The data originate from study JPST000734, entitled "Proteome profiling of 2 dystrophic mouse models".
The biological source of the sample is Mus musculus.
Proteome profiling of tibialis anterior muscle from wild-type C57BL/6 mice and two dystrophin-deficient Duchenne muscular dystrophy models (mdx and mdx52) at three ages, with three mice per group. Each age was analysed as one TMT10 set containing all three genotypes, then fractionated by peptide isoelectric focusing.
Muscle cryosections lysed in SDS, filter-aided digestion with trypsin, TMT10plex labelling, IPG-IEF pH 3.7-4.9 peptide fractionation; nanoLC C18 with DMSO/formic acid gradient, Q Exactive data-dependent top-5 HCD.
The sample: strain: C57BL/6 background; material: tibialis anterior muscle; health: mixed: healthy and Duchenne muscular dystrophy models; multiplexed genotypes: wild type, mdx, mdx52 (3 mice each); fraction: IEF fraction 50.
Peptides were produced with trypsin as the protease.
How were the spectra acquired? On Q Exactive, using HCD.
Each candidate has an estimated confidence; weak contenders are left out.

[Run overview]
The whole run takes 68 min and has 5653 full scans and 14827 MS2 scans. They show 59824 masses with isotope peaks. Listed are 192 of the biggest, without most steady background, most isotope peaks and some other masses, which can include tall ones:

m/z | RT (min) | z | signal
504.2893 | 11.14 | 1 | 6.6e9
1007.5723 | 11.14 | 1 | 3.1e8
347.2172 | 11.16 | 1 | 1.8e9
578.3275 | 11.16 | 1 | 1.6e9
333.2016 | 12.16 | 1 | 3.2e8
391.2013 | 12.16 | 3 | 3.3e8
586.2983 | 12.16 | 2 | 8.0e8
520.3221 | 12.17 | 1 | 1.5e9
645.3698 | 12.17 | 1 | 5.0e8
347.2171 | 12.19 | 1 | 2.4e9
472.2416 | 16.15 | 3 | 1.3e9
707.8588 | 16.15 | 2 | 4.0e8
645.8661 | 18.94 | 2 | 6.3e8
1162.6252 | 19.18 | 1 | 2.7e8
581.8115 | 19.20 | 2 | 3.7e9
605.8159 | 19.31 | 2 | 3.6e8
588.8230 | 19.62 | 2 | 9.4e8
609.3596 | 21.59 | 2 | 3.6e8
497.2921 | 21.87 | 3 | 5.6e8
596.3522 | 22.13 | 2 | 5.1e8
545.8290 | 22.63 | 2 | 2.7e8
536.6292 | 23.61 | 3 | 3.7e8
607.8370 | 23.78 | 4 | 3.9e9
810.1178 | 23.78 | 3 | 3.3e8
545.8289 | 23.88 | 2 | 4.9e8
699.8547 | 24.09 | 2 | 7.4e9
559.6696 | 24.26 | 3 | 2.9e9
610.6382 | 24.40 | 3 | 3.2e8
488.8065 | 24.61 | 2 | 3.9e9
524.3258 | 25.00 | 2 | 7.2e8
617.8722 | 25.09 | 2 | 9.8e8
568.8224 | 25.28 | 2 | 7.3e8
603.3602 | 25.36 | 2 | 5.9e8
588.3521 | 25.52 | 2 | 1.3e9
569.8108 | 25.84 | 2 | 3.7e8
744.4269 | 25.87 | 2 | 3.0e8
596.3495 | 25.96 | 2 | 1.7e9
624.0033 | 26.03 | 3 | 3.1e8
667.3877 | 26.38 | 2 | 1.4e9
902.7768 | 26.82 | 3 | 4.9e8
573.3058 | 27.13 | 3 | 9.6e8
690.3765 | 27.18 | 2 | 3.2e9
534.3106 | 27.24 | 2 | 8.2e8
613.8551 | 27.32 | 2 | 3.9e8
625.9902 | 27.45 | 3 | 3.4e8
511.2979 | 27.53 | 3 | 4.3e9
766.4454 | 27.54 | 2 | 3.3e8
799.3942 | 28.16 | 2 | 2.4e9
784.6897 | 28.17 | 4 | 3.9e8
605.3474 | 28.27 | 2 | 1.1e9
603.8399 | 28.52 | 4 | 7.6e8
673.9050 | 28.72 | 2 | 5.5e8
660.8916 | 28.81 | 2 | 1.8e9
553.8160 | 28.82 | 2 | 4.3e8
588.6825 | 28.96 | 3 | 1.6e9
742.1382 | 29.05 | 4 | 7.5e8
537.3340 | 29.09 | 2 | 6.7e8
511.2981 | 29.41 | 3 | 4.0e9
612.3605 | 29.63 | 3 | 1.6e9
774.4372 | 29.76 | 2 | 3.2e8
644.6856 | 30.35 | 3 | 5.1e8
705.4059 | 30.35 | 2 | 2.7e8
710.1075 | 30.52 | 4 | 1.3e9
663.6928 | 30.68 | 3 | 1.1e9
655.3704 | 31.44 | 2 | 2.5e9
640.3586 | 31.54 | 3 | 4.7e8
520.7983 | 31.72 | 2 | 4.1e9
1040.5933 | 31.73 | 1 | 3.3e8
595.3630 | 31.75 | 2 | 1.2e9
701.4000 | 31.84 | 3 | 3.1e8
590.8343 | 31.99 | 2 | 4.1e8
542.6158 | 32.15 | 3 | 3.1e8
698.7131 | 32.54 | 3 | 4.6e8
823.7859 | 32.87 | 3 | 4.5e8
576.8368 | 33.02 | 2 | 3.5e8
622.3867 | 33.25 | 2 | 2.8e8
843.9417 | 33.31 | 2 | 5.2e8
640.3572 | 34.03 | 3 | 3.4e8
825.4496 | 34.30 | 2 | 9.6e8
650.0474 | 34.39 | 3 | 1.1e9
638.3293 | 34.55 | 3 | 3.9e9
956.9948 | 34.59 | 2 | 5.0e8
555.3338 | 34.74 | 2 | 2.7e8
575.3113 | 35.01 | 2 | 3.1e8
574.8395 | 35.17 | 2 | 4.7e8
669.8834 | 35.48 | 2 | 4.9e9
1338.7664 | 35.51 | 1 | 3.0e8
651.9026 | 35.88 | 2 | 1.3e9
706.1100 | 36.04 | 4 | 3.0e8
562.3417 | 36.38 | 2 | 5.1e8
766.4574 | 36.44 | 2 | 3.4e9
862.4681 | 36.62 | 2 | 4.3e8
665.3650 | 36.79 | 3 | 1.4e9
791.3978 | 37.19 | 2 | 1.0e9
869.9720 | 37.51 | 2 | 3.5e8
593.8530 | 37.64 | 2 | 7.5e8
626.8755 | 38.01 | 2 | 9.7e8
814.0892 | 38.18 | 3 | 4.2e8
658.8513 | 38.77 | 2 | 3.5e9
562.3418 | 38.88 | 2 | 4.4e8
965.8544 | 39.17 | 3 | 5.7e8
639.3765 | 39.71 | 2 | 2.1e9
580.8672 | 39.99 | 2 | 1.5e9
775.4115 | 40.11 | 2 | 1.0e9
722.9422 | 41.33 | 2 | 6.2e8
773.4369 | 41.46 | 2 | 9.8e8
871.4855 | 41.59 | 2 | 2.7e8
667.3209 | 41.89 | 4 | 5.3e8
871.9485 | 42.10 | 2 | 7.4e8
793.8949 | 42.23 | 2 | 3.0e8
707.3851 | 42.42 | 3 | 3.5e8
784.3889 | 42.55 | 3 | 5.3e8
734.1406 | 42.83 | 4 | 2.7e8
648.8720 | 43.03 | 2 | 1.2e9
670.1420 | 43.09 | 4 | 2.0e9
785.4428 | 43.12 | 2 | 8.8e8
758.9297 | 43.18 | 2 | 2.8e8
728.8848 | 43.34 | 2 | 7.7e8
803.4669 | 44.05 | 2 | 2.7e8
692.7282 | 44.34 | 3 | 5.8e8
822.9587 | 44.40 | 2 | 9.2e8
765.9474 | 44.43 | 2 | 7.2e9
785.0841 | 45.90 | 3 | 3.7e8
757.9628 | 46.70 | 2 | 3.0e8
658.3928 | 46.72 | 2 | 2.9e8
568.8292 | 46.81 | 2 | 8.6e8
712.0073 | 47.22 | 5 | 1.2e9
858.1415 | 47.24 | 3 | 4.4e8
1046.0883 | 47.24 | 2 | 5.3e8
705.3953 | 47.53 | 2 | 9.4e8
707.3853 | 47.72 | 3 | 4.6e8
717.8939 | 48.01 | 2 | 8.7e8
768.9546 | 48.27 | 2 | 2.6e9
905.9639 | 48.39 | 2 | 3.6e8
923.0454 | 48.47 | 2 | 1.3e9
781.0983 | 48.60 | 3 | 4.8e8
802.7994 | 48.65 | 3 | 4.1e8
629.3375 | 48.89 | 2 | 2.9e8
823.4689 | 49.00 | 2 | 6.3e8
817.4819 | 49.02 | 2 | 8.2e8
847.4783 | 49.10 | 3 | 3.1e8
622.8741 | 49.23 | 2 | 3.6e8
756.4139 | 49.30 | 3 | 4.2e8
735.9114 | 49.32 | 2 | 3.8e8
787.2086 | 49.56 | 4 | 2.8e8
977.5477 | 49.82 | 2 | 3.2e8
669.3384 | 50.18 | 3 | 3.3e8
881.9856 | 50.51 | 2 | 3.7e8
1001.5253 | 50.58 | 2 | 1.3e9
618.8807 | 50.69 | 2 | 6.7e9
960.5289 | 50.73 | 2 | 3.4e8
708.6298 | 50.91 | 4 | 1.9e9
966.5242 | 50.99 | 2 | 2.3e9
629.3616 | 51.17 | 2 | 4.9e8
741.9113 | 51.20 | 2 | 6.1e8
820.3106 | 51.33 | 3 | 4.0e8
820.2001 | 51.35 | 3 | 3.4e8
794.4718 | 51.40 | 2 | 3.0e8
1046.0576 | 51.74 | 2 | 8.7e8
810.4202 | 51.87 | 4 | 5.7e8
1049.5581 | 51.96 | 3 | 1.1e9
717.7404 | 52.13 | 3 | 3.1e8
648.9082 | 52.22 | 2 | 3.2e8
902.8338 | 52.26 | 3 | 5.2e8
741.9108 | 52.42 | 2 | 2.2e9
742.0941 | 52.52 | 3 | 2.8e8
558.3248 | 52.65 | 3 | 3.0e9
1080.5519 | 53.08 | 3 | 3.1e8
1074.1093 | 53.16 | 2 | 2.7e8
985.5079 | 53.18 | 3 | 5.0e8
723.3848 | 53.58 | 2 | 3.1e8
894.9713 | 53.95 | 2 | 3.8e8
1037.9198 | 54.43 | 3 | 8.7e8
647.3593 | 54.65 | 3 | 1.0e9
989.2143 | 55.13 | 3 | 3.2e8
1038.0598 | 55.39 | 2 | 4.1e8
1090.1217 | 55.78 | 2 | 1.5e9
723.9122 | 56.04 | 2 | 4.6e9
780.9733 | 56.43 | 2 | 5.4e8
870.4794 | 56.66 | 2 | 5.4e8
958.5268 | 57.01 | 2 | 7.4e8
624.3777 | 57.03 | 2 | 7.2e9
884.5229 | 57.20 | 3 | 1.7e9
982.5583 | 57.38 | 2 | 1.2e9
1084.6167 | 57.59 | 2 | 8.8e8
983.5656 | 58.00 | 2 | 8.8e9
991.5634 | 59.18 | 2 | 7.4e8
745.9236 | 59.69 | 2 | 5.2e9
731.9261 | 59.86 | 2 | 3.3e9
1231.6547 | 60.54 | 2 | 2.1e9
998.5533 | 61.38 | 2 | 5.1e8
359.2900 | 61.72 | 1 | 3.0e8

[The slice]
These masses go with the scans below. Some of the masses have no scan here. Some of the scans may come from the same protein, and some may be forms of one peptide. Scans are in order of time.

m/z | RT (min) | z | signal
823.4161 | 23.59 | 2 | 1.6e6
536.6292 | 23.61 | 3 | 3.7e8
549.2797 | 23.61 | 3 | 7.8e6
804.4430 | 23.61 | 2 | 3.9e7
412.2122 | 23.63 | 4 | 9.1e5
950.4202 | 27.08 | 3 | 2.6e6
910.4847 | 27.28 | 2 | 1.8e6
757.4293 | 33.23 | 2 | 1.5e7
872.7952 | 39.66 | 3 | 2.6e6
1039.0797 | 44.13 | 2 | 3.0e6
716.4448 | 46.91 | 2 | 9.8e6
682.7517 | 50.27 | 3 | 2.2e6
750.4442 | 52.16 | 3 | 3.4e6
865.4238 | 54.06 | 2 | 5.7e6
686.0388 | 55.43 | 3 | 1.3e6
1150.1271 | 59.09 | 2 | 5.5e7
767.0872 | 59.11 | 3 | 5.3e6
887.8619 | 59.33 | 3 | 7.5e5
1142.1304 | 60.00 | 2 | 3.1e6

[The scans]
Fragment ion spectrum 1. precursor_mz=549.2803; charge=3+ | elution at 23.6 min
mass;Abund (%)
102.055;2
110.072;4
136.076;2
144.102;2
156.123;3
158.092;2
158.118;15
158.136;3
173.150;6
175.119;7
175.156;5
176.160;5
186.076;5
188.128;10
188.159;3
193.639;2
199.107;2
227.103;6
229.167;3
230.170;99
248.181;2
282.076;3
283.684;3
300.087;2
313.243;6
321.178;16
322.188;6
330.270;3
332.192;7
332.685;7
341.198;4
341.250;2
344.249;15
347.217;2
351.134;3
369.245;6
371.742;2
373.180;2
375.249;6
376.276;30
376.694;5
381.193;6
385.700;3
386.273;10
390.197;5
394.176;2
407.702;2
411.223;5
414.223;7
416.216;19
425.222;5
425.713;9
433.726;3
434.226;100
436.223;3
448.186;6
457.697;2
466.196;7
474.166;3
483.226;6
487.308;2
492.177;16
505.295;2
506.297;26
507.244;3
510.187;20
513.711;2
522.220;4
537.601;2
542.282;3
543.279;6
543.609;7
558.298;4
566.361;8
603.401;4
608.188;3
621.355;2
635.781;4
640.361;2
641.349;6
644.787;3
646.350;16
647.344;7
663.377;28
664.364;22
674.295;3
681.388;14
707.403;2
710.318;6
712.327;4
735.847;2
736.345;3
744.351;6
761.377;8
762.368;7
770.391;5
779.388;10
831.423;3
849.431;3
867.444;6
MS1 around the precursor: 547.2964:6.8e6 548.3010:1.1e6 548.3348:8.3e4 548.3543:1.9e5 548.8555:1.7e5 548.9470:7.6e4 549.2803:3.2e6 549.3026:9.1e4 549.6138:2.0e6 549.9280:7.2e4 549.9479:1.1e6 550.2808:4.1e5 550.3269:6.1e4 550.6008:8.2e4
Peptide call: [TMT6plex]-RYDDPEVQK[TMT6plex] plus a calcium ion in place of two protons (+37.947 Da), site not determined 90%
Protein: Stress-70 protein, mitochondrial (Hspa9, P38647)
Matched peaks:
376.276,y1
603.401,y3
770.391,y4
385.700,y4++
867.444,y5
434.226,y5++
386.273,b1
193.639,b1++
664.364,b3
332.685,b3++
779.388,b4
390.197,b4++
522.220,b6++
635.781,b8++
487.308,y2-NH3
376.694,y4-H2O++
849.431,y5-H2O
425.222,y5-H2O++
425.713,y5-NH3++
483.226,y6-NH3++
646.350,b3-H2O
761.377,b4-H2O
762.368,b4-NH3
381.193,b4-H2O++
513.711,b6-NH3++
543.279,p-H2O+++
543.609,p-NH3+++
492.177,PE[Cation:Ca]VQ internal
136.076,imm. Y
230.170,whole tag

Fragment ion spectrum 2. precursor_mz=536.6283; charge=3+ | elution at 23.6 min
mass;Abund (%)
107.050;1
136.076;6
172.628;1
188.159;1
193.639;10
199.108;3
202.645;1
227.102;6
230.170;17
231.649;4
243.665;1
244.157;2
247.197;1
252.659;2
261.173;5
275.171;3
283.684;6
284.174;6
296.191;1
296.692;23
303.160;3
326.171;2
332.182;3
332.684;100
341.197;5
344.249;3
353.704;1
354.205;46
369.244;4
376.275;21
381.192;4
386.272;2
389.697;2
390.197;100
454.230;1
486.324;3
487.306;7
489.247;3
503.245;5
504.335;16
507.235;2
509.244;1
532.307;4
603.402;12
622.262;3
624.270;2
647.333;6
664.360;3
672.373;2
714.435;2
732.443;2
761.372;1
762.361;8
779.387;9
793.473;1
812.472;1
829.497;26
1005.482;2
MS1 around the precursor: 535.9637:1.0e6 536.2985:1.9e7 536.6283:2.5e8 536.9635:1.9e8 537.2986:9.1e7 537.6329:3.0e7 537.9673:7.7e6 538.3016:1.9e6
Against scan 1, the neutral mass is about 37.96 Da lighter. Recurring here: scan 1's b1, b1++, b3, b3++, b4, b4++, y1 and y3. Shifted by that mass, divided by the ion's charge: that scan's b6++ to 503.245, y4 to 732.443, y5 to 829.497.
Peptide call: [TMT6plex]-RYDDPEVQK[TMT6plex] 90%
Protein: Stress-70 protein, mitochondrial (Hspa9, P38647)
Matched peaks:
376.275,y1
504.335,y2
603.402,y3
732.443,y4
829.497,y5
386.272,b1
193.639,b1++
275.171,b2++
664.360,b3
332.684,b3++
779.387,b4
390.197,b4++
1005.482,b6
503.245,b6++
486.324,y2-H2O
487.306,y2-NH3
244.157,y2-NH3++
714.435,y4-H2O
812.472,y5-NH3
532.307,b2-NH3
647.333,b3-NH3
761.372,b4-H2O
762.361,b4-NH3
381.192,b4-H2O++
199.108,PE-CO internal
227.102,PE internal
326.171,PEV internal
454.230,PEVQ internal
136.076,imm. Y
230.170,whole tag

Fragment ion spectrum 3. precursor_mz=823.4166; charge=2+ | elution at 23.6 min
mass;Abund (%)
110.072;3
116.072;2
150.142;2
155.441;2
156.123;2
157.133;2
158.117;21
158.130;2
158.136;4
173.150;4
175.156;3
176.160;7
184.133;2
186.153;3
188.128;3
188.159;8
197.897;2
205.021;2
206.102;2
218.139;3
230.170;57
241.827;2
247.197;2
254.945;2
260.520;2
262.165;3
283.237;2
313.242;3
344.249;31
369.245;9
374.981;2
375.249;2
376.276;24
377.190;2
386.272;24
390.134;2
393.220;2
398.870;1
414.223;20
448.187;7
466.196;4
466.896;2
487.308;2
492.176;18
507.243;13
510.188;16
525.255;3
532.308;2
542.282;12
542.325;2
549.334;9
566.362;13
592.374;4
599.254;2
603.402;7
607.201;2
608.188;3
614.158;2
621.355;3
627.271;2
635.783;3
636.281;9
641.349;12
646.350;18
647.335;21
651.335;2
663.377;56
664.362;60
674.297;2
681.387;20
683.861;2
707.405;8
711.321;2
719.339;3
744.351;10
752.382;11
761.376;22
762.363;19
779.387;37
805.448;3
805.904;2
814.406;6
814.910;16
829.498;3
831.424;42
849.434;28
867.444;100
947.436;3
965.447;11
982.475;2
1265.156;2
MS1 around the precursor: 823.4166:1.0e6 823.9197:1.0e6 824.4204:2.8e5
The same neutral mass as scan 1, at another charge and at about the same time. Recurring here: scan 1's b1, b3, b4, b8++, y1, y3 and y5.
Peptide call: [TMT6plex]-RYDDPEVQK[TMT6plex] plus a calcium ion in place of two protons (+37.947 Da), site not determined 90%
Protein: Stress-70 protein, mitochondrial (Hspa9, P38647)
Matched peaks:
376.276,y1
603.402,y3
867.444,y5
982.475,y6
386.272,b1
549.334,b2
664.362,b3
779.387,b4
635.783,b8++
487.308,y2-NH3
752.382,y4-H2O
377.190,y4-NH3++
849.434,y5-H2O
965.447,y6-NH3
532.308,b2-NH3
646.350,b3-H2O
647.335,b3-NH3
761.376,b4-H2O
762.363,b4-NH3
627.271,b8-NH3++
814.406,p-H2O++
814.910,p-NH3++
492.176,PE[Cation:Ca]VQ internal
230.170,whole tag

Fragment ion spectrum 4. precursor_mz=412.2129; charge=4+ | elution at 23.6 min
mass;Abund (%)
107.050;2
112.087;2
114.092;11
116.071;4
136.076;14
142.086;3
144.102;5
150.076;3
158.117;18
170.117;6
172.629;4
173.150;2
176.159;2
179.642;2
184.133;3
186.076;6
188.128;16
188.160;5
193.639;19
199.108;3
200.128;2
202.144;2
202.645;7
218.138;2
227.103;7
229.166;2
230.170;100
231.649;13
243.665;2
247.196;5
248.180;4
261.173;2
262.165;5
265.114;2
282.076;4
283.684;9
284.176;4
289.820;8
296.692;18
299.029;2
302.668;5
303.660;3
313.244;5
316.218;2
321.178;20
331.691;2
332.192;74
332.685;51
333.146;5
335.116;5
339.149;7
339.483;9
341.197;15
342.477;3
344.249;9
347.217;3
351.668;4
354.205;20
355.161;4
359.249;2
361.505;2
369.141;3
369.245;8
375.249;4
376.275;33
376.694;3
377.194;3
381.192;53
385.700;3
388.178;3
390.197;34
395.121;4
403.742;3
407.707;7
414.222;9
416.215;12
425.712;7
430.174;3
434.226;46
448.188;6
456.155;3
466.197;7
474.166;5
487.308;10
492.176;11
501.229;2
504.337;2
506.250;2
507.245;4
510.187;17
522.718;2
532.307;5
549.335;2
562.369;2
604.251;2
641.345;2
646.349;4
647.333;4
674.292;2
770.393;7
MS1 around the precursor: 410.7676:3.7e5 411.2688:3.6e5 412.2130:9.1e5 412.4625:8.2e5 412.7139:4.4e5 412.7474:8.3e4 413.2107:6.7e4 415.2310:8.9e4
The same neutral mass and time as scan 1, whose b3++, b4++, y4, y4++ and y5++ are here too. So it is probably the same peptide, although on its own this scan gives no match.
Peptide call: none found

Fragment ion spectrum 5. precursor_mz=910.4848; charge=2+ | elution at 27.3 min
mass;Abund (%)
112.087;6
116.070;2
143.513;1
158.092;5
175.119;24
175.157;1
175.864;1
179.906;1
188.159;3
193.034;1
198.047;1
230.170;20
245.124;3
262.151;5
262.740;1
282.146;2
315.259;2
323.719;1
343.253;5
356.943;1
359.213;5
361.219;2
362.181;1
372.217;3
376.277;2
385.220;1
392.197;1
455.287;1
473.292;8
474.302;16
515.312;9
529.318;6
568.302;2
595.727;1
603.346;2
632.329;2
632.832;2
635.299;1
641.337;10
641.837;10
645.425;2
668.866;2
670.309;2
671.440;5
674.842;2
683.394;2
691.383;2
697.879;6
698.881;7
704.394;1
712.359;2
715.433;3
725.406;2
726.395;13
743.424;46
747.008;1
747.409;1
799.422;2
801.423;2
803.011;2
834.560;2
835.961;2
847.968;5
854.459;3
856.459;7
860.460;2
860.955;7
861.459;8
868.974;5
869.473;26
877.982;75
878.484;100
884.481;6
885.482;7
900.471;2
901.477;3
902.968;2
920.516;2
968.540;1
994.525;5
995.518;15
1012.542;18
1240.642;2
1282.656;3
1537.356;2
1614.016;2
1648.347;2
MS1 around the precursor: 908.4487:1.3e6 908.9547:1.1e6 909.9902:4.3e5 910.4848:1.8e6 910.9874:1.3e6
Peptide call: [TMT6plex]-ERLDQPM[Oxidation]TEIVSR at M+1 98%
Protein: Ubiquitin-like modifier-activating enzyme 1 (Uba1, Q02053)
Matched peaks:
175.119,y1
262.151,y2
361.219,y3
474.302,y4
603.346,y5
704.394,y6
359.213,b1
515.312,b2
743.424,b4
968.540,b6
158.092,y1-NH3
245.124,y2-NH3
884.481,y8-CH4SO
1012.542,y9-CH4SO
726.395,b4-NH3
854.459,b5-NH3
715.433,a4
877.982,p-CH4SO++
901.477,p-NH3++
385.220,RLD internal
112.087,imm. R-NH3
230.170,whole tag
878.484,p-CH4SO++ isotope
885.482,y8-CH4SO isotope

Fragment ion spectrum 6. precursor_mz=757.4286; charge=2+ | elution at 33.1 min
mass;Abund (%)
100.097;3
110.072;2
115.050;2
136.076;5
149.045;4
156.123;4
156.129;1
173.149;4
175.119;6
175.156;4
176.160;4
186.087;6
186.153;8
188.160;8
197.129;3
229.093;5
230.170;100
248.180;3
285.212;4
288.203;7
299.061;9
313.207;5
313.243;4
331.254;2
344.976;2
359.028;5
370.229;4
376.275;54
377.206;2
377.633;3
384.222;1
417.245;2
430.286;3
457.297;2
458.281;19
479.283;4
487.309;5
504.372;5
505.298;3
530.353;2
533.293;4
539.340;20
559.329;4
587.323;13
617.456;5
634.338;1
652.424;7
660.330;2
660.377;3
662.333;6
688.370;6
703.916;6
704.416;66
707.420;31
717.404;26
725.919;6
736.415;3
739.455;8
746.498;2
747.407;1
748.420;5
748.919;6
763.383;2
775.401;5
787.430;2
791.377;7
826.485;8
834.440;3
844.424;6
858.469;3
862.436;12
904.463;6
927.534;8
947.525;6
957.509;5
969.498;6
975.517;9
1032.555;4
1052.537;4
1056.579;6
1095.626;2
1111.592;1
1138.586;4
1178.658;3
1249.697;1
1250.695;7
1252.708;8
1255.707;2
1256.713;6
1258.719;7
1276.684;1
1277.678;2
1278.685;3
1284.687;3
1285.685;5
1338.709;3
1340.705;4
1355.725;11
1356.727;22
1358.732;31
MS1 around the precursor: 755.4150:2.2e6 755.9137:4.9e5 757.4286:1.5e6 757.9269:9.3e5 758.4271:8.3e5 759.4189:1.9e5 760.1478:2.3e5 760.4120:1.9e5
Peptide call: [TMT6plex]-K[Succinyl]ETSSLYK[TMT6plex] 90%
Protein: Protein NipSnap homolog 2 (Nipsnap2, O55126)
Matched peaks:
376.275,y1
539.340,y2
652.424,y3
739.455,y4
370.229,y4++
826.485,y5
927.534,y6
1056.579,y7
458.281,b1
587.323,b2
688.370,b3
775.401,b4
862.436,b5
975.517,b6
1138.586,b7
844.424,b5-H2O
957.509,b6-H2O
430.286,a1
559.329,a2
660.377,a3
747.407,a4
834.440,a5
947.525,a6
748.420,p-H2O++
748.919,p-NH3++
136.076,imm. Y
230.170,whole tag

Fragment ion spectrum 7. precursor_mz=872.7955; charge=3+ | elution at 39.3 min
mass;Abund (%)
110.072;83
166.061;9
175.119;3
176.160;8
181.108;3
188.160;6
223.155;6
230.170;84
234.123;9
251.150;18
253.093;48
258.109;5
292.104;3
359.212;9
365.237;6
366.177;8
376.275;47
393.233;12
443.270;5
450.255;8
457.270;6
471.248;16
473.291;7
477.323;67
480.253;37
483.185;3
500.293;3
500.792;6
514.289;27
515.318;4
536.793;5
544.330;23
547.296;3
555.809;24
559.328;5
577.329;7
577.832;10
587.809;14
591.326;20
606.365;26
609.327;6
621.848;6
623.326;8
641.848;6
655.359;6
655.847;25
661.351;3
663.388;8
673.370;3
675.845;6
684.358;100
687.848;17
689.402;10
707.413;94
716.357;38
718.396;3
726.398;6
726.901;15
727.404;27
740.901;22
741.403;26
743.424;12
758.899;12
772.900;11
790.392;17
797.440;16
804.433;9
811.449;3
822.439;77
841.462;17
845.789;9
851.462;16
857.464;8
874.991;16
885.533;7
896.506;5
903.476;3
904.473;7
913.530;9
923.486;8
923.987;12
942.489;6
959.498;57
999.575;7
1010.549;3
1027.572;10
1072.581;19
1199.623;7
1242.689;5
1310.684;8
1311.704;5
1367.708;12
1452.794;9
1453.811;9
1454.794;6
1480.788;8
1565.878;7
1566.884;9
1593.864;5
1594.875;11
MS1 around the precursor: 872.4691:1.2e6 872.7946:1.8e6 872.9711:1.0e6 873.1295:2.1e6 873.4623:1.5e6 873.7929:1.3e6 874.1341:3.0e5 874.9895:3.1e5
Peptide call: [TMT6plex]-ERVEAVNM[Oxidation]AEGIIHDTETK[TMT6plex] 99%
Protein: Stress-70 protein, mitochondrial (Hspa9, P38647)
Matched peaks:
376.275,y1
477.323,y2
606.365,y3
707.413,y4
822.439,y5
959.498,y6
480.253,y6++
1072.581,y7
536.793,y7++
1242.689,y9
621.848,y9++
359.212,b1
515.318,b2
743.424,b4
913.530,b6
457.270,b6++
1027.572,b7
514.289,b7++
587.809,b8++
623.326,b9++
687.848,b10++
716.357,b11++
772.900,b12++
689.402,y4-H2O
804.433,y5-H2O
471.248,y6-H2O++
726.398,b4-NH3
797.440,b5-NH3
896.506,b6-NH3
1010.549,b7-NH3
1310.684,b10-CH4SO
1367.708,b11-CH4SO
1480.788,b12-CH4SO
885.533,a6
999.575,a7
851.462,p-CH4SO+++
223.155,IH-CO internal
251.150,IH internal
253.093,HD internal
258.109,AEG internal
366.177,IHD internal
483.185,HDTE internal
110.072,imm. H
230.170,whole tag

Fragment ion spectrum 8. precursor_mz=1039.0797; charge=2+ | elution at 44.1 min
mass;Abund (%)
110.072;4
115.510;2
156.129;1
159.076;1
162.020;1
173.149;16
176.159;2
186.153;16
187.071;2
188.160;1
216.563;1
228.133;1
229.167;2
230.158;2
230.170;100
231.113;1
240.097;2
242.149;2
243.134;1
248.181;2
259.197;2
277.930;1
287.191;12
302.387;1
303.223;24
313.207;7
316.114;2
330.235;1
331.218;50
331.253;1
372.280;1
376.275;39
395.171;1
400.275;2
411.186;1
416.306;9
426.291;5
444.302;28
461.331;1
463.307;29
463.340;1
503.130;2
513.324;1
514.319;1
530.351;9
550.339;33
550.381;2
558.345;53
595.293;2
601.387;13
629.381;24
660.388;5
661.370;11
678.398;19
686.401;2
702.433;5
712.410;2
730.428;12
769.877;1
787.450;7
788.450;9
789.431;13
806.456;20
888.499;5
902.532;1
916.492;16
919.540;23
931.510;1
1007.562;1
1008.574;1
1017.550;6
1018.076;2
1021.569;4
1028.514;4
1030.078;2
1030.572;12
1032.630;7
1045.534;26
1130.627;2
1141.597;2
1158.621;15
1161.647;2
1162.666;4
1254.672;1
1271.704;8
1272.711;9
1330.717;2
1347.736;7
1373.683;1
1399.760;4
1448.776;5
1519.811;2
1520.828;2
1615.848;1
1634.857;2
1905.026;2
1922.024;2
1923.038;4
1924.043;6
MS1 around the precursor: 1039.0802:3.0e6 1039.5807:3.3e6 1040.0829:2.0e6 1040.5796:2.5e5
Peptide call: [TMT6plex]-TLNATGEEIIQQSSK[TMT6plex] 99%
Protein: Dystrophin (Dmd, P11531)
Matched peaks:
376.275,y1
463.307,y2
550.339,y3
678.398,y4
806.456,y5
919.540,y6
1032.630,y7
1347.736,y10
1448.776,y11
1519.811,y12
331.218,b1
444.302,b2
558.345,b3
629.381,b4
730.428,b5
787.450,b6
916.492,b7
1045.534,b8
1158.621,b9
1271.704,b10
1399.760,b11
660.388,y4-H2O
661.370,y4-NH3
788.450,y5-H2O
789.431,y5-NH3
1615.848,y13-H2O
426.291,b2-H2O
1028.514,b8-NH3
1141.597,b9-NH3
1254.672,b10-NH3
303.223,a1
416.306,a2
530.351,a3
601.387,a4
702.433,a5
888.499,a7
1130.627,a9
1030.078,p-H2O++
1030.572,p-NH3++
159.076,TG internal
187.071,GE internal
228.133,LN internal
242.149,IQ internal
243.134,EI internal
316.114,GEE internal
230.170,whole tag
1272.711,b10 isotope

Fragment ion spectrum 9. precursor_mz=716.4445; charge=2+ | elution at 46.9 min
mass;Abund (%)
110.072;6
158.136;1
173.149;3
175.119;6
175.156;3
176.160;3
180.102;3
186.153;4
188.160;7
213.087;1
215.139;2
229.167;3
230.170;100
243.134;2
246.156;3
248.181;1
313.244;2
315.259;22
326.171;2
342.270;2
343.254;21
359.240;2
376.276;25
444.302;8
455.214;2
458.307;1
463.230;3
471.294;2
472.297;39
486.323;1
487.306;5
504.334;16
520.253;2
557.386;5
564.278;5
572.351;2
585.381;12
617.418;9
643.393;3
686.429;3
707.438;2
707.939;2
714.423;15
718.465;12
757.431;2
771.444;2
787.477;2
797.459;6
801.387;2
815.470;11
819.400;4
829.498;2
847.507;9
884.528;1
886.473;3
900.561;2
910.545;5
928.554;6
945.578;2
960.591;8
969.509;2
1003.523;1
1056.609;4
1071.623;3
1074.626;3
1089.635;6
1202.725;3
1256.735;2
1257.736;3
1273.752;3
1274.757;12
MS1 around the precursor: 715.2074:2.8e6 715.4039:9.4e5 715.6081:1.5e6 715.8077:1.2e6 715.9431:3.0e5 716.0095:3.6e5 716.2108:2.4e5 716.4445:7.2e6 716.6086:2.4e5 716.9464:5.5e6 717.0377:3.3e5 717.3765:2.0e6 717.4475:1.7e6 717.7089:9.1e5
Peptide call: [TMT6plex]-IEIETLQK[TMT6plex] 99%
Protein: DnaJ homolog subfamily C member 1 (Dnajc1, Q61712)
Matched peaks:
376.276,y1
504.334,y2
617.418,y3
718.465,y4
847.507,y5
960.591,y6
1089.635,y7
343.254,b1
472.297,b2
585.381,b3
714.423,b4
815.470,b5
928.554,b6
1056.609,b7
486.323,y2-H2O
487.306,y2-NH3
829.498,y5-H2O
1071.623,y7-H2O
797.459,b5-H2O
910.545,b6-H2O
315.259,a1
444.302,a2
557.386,a3
686.429,a4
787.477,a5
900.561,a6
707.438,p-H2O++
215.139,TL internal
243.134,EI internal
230.170,whole tag
707.939,p-H2O++ isotope

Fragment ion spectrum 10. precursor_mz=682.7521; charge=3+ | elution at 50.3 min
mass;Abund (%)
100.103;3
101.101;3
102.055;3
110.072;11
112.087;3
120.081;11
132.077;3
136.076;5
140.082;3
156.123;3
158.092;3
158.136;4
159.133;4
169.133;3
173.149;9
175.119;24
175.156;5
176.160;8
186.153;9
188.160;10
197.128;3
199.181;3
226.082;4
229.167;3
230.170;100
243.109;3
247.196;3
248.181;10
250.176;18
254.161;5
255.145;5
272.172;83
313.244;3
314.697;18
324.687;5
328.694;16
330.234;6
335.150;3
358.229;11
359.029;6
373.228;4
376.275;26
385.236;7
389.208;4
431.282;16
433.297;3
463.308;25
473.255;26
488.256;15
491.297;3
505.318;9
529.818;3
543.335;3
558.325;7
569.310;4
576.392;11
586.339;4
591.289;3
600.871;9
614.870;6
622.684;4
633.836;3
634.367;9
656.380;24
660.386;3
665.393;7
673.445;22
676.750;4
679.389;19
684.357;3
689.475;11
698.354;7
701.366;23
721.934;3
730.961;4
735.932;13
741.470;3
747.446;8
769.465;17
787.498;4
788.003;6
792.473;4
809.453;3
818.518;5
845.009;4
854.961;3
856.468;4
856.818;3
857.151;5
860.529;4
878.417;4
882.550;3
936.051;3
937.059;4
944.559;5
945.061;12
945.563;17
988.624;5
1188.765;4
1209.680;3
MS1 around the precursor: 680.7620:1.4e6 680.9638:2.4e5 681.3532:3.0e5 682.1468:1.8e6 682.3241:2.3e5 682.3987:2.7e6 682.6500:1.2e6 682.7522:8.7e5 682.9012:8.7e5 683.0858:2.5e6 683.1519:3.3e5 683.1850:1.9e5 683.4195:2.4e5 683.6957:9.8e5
Peptide call: [TMT6plex]-QDLDK[TMT6plex]GLELISK[TMT6plex] 99%
Protein: Mitochondrial import receptor subunit TOM70 (Tomm70, Q9CZW5)
Matched peaks:
376.275,y1
463.308,y2
576.392,y3
689.475,y4
818.518,y5
988.624,y7
673.445,y8++
730.961,y9++
787.498,y10++
845.009,y11++
358.229,b1
473.255,b2
586.339,b3
701.366,b4
529.818,b5++
558.325,b6++
614.870,b7++
679.389,b8++
735.932,b9++
792.473,b10++
569.310,b3-NH3
330.234,a1
676.750,p-H2O+++
102.055,imm. E
230.170,whole tag
788.003,y10++ isotope

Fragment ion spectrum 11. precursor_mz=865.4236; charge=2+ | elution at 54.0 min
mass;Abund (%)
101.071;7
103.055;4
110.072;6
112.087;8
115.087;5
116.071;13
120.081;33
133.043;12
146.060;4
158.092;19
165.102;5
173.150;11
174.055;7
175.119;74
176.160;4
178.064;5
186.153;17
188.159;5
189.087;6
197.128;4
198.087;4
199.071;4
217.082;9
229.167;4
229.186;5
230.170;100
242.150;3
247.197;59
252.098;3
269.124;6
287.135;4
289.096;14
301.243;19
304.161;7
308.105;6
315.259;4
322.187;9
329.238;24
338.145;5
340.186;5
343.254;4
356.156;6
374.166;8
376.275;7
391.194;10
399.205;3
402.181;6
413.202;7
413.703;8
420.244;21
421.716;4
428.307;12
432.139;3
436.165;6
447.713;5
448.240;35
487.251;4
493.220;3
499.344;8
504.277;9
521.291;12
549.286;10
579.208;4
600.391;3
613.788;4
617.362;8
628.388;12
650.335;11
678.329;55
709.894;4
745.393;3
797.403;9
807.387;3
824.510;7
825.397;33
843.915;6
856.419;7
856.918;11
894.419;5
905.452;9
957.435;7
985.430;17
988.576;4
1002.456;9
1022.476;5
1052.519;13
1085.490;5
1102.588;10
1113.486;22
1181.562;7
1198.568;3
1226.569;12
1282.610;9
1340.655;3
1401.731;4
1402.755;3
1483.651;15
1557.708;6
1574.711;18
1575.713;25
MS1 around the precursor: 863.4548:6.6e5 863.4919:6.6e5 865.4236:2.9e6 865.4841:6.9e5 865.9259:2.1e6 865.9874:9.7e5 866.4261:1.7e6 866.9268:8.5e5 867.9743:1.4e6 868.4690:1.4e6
Peptide call: [TMT6plex]-W[Dioxidation]TEFC[Carbamidomethyl]QLLSER 90%
Protein: Dystrophin (Dmd, P11531)
Matched peaks:
175.119,y1
304.161,y2
391.194,y3
504.277,y4
617.362,y5
905.452,y7
1052.519,y8
1181.562,y9
1282.610,y10
448.240,b1
549.286,b2
678.329,b3
825.397,b4
985.430,b5
1113.486,b6
1226.569,b7
158.092,y1-NH3
287.135,y2-NH3
374.166,y3-NH3
487.251,y4-NH3
807.387,b4-H2O
420.244,a1
521.291,a2
650.335,a3
797.403,a4
957.435,a5
1085.490,a6
856.419,p-H2O++
856.918,p-NH3++
189.087,SE-CO internal
199.071,SE-H2O internal
217.082,SE internal
242.150,QL internal
289.096,C[Carbamidomethyl]Q internal
308.105,FC[Carbamidomethyl] internal
402.181,C[Carbamidomethyl]QL internal
436.165,FC[Carbamidomethyl]Q internal
101.071,imm. Q
112.087,imm. R-NH3
120.081,imm. F
133.043,imm. C(cam)
230.170,whole tag

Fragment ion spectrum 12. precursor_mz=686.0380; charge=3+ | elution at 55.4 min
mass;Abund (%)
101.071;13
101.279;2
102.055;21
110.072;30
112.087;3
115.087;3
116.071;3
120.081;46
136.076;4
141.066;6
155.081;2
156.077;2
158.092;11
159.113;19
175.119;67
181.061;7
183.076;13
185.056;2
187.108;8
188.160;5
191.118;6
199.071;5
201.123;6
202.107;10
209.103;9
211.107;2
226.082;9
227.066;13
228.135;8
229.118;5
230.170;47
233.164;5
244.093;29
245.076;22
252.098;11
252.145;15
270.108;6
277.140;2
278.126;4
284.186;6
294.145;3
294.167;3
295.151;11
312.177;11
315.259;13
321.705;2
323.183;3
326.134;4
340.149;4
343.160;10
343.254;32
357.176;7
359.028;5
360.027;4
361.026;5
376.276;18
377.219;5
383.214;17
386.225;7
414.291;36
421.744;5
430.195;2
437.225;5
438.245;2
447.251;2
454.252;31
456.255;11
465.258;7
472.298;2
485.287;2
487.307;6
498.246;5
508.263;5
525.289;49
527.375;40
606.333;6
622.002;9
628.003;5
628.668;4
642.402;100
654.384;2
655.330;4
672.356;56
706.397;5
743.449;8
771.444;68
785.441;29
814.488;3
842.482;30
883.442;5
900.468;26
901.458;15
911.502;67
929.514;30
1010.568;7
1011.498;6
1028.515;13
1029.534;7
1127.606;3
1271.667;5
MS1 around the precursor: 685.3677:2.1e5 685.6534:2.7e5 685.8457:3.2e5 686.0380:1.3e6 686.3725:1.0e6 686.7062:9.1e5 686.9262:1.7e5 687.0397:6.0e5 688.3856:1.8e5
Peptide call: [TMT6plex]-IALDEASVQDLFAAAHR 99%
Protein: Kelch-like protein 40 (Klhl40, Q9D783)
Matched peaks:
175.119,y1
312.177,y2
383.214,y3
454.252,y4
525.289,y5
672.356,y6
785.441,y7
900.468,y8
343.254,b1
414.291,b2
527.375,b3
642.402,b4
771.444,b5
842.482,b6
929.514,b7
1271.667,b10
158.092,y1-NH3
294.167,y2-H2O
295.151,y2-NH3
437.225,y4-NH3
508.263,y5-NH3
655.330,y6-NH3
883.442,y8-NH3
1011.498,y9-NH3
911.502,b7-H2O
1010.568,b8-H2O
315.259,a1
743.449,a5
814.488,a6
159.113,SV-CO internal
187.108,SV internal
201.123,LD-CO internal
209.103,AH internal
227.066,DE-H2O internal
228.135,VQ internal
229.118,LD internal
244.093,QD internal
245.076,DE internal
343.160,VQD internal
357.176,QDL internal
430.195,SVQD internal
101.071,imm. Q
102.055,imm. E
110.072,imm. H
112.087,imm. R-NH3
120.081,imm. F
230.170,whole tag

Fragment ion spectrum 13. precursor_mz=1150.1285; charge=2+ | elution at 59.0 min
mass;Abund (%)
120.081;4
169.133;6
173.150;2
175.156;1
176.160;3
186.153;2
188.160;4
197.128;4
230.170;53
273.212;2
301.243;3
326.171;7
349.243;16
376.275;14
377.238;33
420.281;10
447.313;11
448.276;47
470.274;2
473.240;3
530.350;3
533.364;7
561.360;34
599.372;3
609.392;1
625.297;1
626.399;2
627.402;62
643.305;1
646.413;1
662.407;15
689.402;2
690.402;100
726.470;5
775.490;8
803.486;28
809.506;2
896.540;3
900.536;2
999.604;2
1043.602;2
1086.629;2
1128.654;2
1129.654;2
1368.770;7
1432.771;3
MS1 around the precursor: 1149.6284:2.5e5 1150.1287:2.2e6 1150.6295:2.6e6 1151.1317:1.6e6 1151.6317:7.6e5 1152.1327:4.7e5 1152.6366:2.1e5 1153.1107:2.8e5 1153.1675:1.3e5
Peptide call: [TMT6plex]-FALEIPVEFSM[Oxidation]VPM[Oxidation]AK[TMT6plex] 99%
Protein: Murinoglobulin-1 (Mug1, P28665)
Matched peaks:
376.275,y1
447.313,y2
377.238,b1
448.276,b2
561.360,b3
690.402,b4
803.486,b5
900.536,b6
999.604,b7
1128.654,b8
530.350,y3-CH4SO
627.402,y4-CH4SO
726.470,y5-CH4SO
1432.771,y11-CH4SO
349.243,a1
420.281,a2
533.364,a3
662.407,a4
775.490,a5
169.133,PV-CO internal
197.128,PV internal
326.171,PVE internal
473.240,PVEF internal
120.081,imm. F
230.170,whole tag
1129.654,b8 isotope

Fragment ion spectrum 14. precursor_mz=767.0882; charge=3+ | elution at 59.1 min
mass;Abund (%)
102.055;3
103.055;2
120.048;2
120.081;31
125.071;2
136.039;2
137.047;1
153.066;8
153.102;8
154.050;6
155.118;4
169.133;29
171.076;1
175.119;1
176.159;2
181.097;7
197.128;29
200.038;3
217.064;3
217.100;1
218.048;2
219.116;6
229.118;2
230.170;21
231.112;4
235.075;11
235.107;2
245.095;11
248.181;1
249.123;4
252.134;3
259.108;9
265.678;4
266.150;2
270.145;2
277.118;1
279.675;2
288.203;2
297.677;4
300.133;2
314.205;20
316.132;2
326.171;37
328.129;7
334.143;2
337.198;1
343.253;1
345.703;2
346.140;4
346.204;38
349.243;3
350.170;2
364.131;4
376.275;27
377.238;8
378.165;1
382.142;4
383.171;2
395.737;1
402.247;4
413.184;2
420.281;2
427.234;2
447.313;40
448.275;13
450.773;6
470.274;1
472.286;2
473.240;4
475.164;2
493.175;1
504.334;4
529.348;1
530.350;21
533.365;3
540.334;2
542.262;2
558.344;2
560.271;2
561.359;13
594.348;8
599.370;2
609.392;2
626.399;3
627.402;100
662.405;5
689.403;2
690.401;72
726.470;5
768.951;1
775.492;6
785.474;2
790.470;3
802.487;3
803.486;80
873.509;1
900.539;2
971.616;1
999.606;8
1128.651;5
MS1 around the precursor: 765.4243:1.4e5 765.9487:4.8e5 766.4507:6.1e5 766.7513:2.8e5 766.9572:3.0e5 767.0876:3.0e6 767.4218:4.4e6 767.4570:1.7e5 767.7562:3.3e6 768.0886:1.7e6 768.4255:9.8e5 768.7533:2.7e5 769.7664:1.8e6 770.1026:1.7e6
The same neutral mass as scan 13, at another charge and at about the same time. Shared peaks include scan 13's b3, b4, b5, b6, b7, b8, y1 and y2.
Peptide call: [TMT6plex]-FALEIPVEFSM[Oxidation]VPM[Oxidation]AK[TMT6plex] 99%
Protein: Murinoglobulin-1 (Mug1, P28665)
Matched peaks:
376.275,y1
447.313,y2
594.348,y3
297.677,y3++
346.204,y4++
790.470,y5
395.737,y5++
377.238,b1
448.275,b2
561.359,b3
690.401,b4
803.486,b5
900.539,b6
999.606,b7
1128.651,b8
530.350,y3-CH4SO
265.678,y3-CH4SO++
627.402,y4-CH4SO
314.205,y4-CH4SO++
726.470,y5-CH4SO
873.509,y6-CH4SO
785.474,b5-H2O
349.243,a1
420.281,a2
533.365,a3
662.405,a4
775.492,a5
971.616,a7
169.133,PV-CO internal
197.128,PV internal
217.064,SM[Oxidation]-H2O internal
217.100,PM[Oxidation]-CO internal
229.118,VE internal
235.075,SM[Oxidation] internal
235.107,FS internal
245.095,PM[Oxidation] internal
249.123,EF-CO internal
259.108,EF-H2O internal
277.118,EF internal
316.132,PM[Oxidation]A internal
326.171,PVE internal
334.143,SM[Oxidation]V internal
364.131,FSM[Oxidation]-H2O internal
382.142,FSM[Oxidation] internal
473.240,PVEF internal
560.271,PVEFS internal
102.055,imm. E
120.081,imm. F
230.170,whole tag

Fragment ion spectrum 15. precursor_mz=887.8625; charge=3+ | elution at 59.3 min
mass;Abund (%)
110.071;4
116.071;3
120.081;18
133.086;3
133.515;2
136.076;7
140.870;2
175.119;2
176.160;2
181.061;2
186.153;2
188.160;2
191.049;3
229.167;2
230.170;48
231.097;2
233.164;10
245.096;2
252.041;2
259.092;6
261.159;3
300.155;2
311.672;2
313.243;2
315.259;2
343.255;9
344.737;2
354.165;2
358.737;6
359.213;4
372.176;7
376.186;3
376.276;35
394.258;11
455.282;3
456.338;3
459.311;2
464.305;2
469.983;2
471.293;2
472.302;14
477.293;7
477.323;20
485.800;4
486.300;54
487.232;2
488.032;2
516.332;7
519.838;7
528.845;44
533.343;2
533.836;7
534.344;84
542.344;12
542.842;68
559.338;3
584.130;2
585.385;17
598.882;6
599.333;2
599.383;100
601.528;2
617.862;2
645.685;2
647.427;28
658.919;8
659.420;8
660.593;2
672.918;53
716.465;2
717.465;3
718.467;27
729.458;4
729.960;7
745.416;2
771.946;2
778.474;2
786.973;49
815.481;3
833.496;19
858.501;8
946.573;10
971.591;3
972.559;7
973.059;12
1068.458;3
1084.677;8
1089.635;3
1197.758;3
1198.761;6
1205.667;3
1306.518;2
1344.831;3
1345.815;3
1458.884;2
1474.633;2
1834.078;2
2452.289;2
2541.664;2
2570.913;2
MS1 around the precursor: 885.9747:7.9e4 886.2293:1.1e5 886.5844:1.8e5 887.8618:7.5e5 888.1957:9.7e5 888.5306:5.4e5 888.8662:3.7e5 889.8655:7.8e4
Peptide call: [TMT6plex]-EK[TMT6plex]APSIIFIDE[Methyl]LDAIGTK[TMT6plex] 90%
Protein: 26S proteasome regulatory subunit 6A (Psmc3, O88685)
Matched peaks:
376.276,y1
477.323,y2
534.344,y3
647.427,y4
718.467,y5
833.496,y6
946.573,y7
1089.635,y8
359.213,b1
716.465,b2
358.737,b2++
394.258,b3++
971.591,b5
486.300,b5++
1084.677,b6
542.842,b6++
1197.758,b7
599.383,b7++
1344.831,b8
672.918,b8++
729.458,b9++
786.973,b10++
858.501,b11++
972.559,b13++
459.311,y2-H2O
516.332,y3-H2O
815.481,y6-H2O
477.293,b5-H2O++
533.836,b6-H2O++
231.097,DE[Methyl]-CO internal
233.164,IF-CO internal
259.092,DE[Methyl] internal
261.159,IF internal
300.155,LDA internal
354.165,IDE[Methyl]-H2O internal
372.176,IDE[Methyl] internal
376.186,FID internal
120.081,imm. F
230.170,whole tag
973.059,b13++ isotope

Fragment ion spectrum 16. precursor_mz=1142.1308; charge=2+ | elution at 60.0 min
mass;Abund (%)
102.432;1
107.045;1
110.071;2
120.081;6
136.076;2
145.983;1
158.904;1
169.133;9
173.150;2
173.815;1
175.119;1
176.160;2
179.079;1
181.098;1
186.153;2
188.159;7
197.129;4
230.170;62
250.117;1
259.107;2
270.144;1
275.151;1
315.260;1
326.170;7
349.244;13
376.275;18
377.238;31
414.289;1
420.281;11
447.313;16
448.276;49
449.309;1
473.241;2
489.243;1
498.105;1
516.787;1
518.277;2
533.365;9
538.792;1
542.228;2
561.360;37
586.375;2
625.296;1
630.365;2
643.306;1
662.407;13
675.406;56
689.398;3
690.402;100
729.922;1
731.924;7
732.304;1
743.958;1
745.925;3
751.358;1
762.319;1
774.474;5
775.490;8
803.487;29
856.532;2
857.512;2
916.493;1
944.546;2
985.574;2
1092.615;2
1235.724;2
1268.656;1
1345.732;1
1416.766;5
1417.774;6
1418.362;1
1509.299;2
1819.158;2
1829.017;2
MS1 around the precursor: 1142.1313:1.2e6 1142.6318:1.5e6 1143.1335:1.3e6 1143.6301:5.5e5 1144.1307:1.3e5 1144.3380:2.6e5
Compared with scan 13, this peptide measures about 16.00 Da lighter. Recurring here: that scan's b1, b2, b3, b4, b5, y1 and y2.
Peptide call: [TMT6plex]-FALEIPVEFSM[Oxidation]VPMAK[TMT6plex] 99%
Protein: Murinoglobulin-1 (Mug1, P28665)
Matched peaks:
376.275,y1
447.313,y2
675.406,y4
774.474,y5
377.238,b1
448.276,b2
561.360,b3
690.402,b4
803.487,b5
857.512,y6-CH4SO
944.546,y7-CH4SO
1416.766,y11-CH4SO
349.244,a1
420.281,a2
533.365,a3
662.407,a4
775.490,a5
169.133,PV-CO internal
197.129,PV internal
326.170,PVE internal
473.241,PVEF internal
120.081,imm. F
230.170,whole tag
1417.774,y11-CH4SO isotope

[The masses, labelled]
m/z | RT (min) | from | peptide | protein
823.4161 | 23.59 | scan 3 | [TMT6plex]-RYDDPEVQK[TMT6plex], carrying a calcium ion in place of two protons (+37.947 Da) at an undetermined site | Hspa9
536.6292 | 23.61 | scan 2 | [TMT6plex]-RYDDPEVQK[TMT6plex] | Hspa9
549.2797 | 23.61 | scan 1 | [TMT6plex]-RYDDPEVQK[TMT6plex] plus a calcium ion in place of two protons (+37.947 Da), site not determined | Hspa9
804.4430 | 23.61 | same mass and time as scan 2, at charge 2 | [TMT6plex]-RYDDPEVQK[TMT6plex] | Hspa9
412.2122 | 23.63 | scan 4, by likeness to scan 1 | [TMT6plex]-RYDDPEVQK[TMT6plex] with a calcium ion in place of two protons (+37.947 Da); the site is not settled | Hspa9
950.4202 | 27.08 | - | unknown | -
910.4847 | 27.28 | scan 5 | [TMT6plex]-ERLDQPM[Oxidation]TEIVSR at M+1 | Uba1
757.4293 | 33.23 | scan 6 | [TMT6plex]-K[Succinyl]ETSSLYK[TMT6plex] | Nipsnap2
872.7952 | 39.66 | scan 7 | [TMT6plex]-ERVEAVNM[Oxidation]AEGIIHDTETK[TMT6plex] | Hspa9
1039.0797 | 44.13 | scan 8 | [TMT6plex]-TLNATGEEIIQQSSK[TMT6plex] | Dmd
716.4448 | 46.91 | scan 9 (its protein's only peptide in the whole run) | [TMT6plex]-IEIETLQK[TMT6plex] | Dnajc1 (rests on one peptide)
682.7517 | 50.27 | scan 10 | [TMT6plex]-QDLDK[TMT6plex]GLELISK[TMT6plex] | Tomm70
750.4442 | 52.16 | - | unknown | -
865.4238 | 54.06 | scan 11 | [TMT6plex]-W[Dioxidation]TEFC[Carbamidomethyl]QLLSER | Dmd
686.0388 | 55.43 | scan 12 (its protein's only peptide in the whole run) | [TMT6plex]-IALDEASVQDLFAAAHR | Klhl40 (rests on one peptide)
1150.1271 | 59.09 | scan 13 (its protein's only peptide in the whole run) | [TMT6plex]-FALEIPVEFSM[Oxidation]VPM[Oxidation]AK[TMT6plex] | Mug1 (rests on one peptide)
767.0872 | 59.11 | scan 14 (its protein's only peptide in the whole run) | [TMT6plex]-FALEIPVEFSM[Oxidation]VPM[Oxidation]AK[TMT6plex] | Mug1 (rests on one peptide)
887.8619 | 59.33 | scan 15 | [TMT6plex]-EK[TMT6plex]APSIIFIDE[Methyl]LDAIGTK[TMT6plex] | Psmc3
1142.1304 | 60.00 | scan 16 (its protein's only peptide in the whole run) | [TMT6plex]-FALEIPVEFSM[Oxidation]VPMAK[TMT6plex] | Mug1 (rests on one peptide)

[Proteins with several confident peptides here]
- Scans 1, 2, 3 and 7: 2 peptides of Stress-70 protein, mitochondrial (Hspa9, P38647). These scans cover residues 127-135 and 577-595 of its 679 residues.
- Scans 8 and 11: 2 peptides of Dystrophin (Dmd, P11531). These scans cover residues 814-824 and 2163-2177 of its 3678 residues.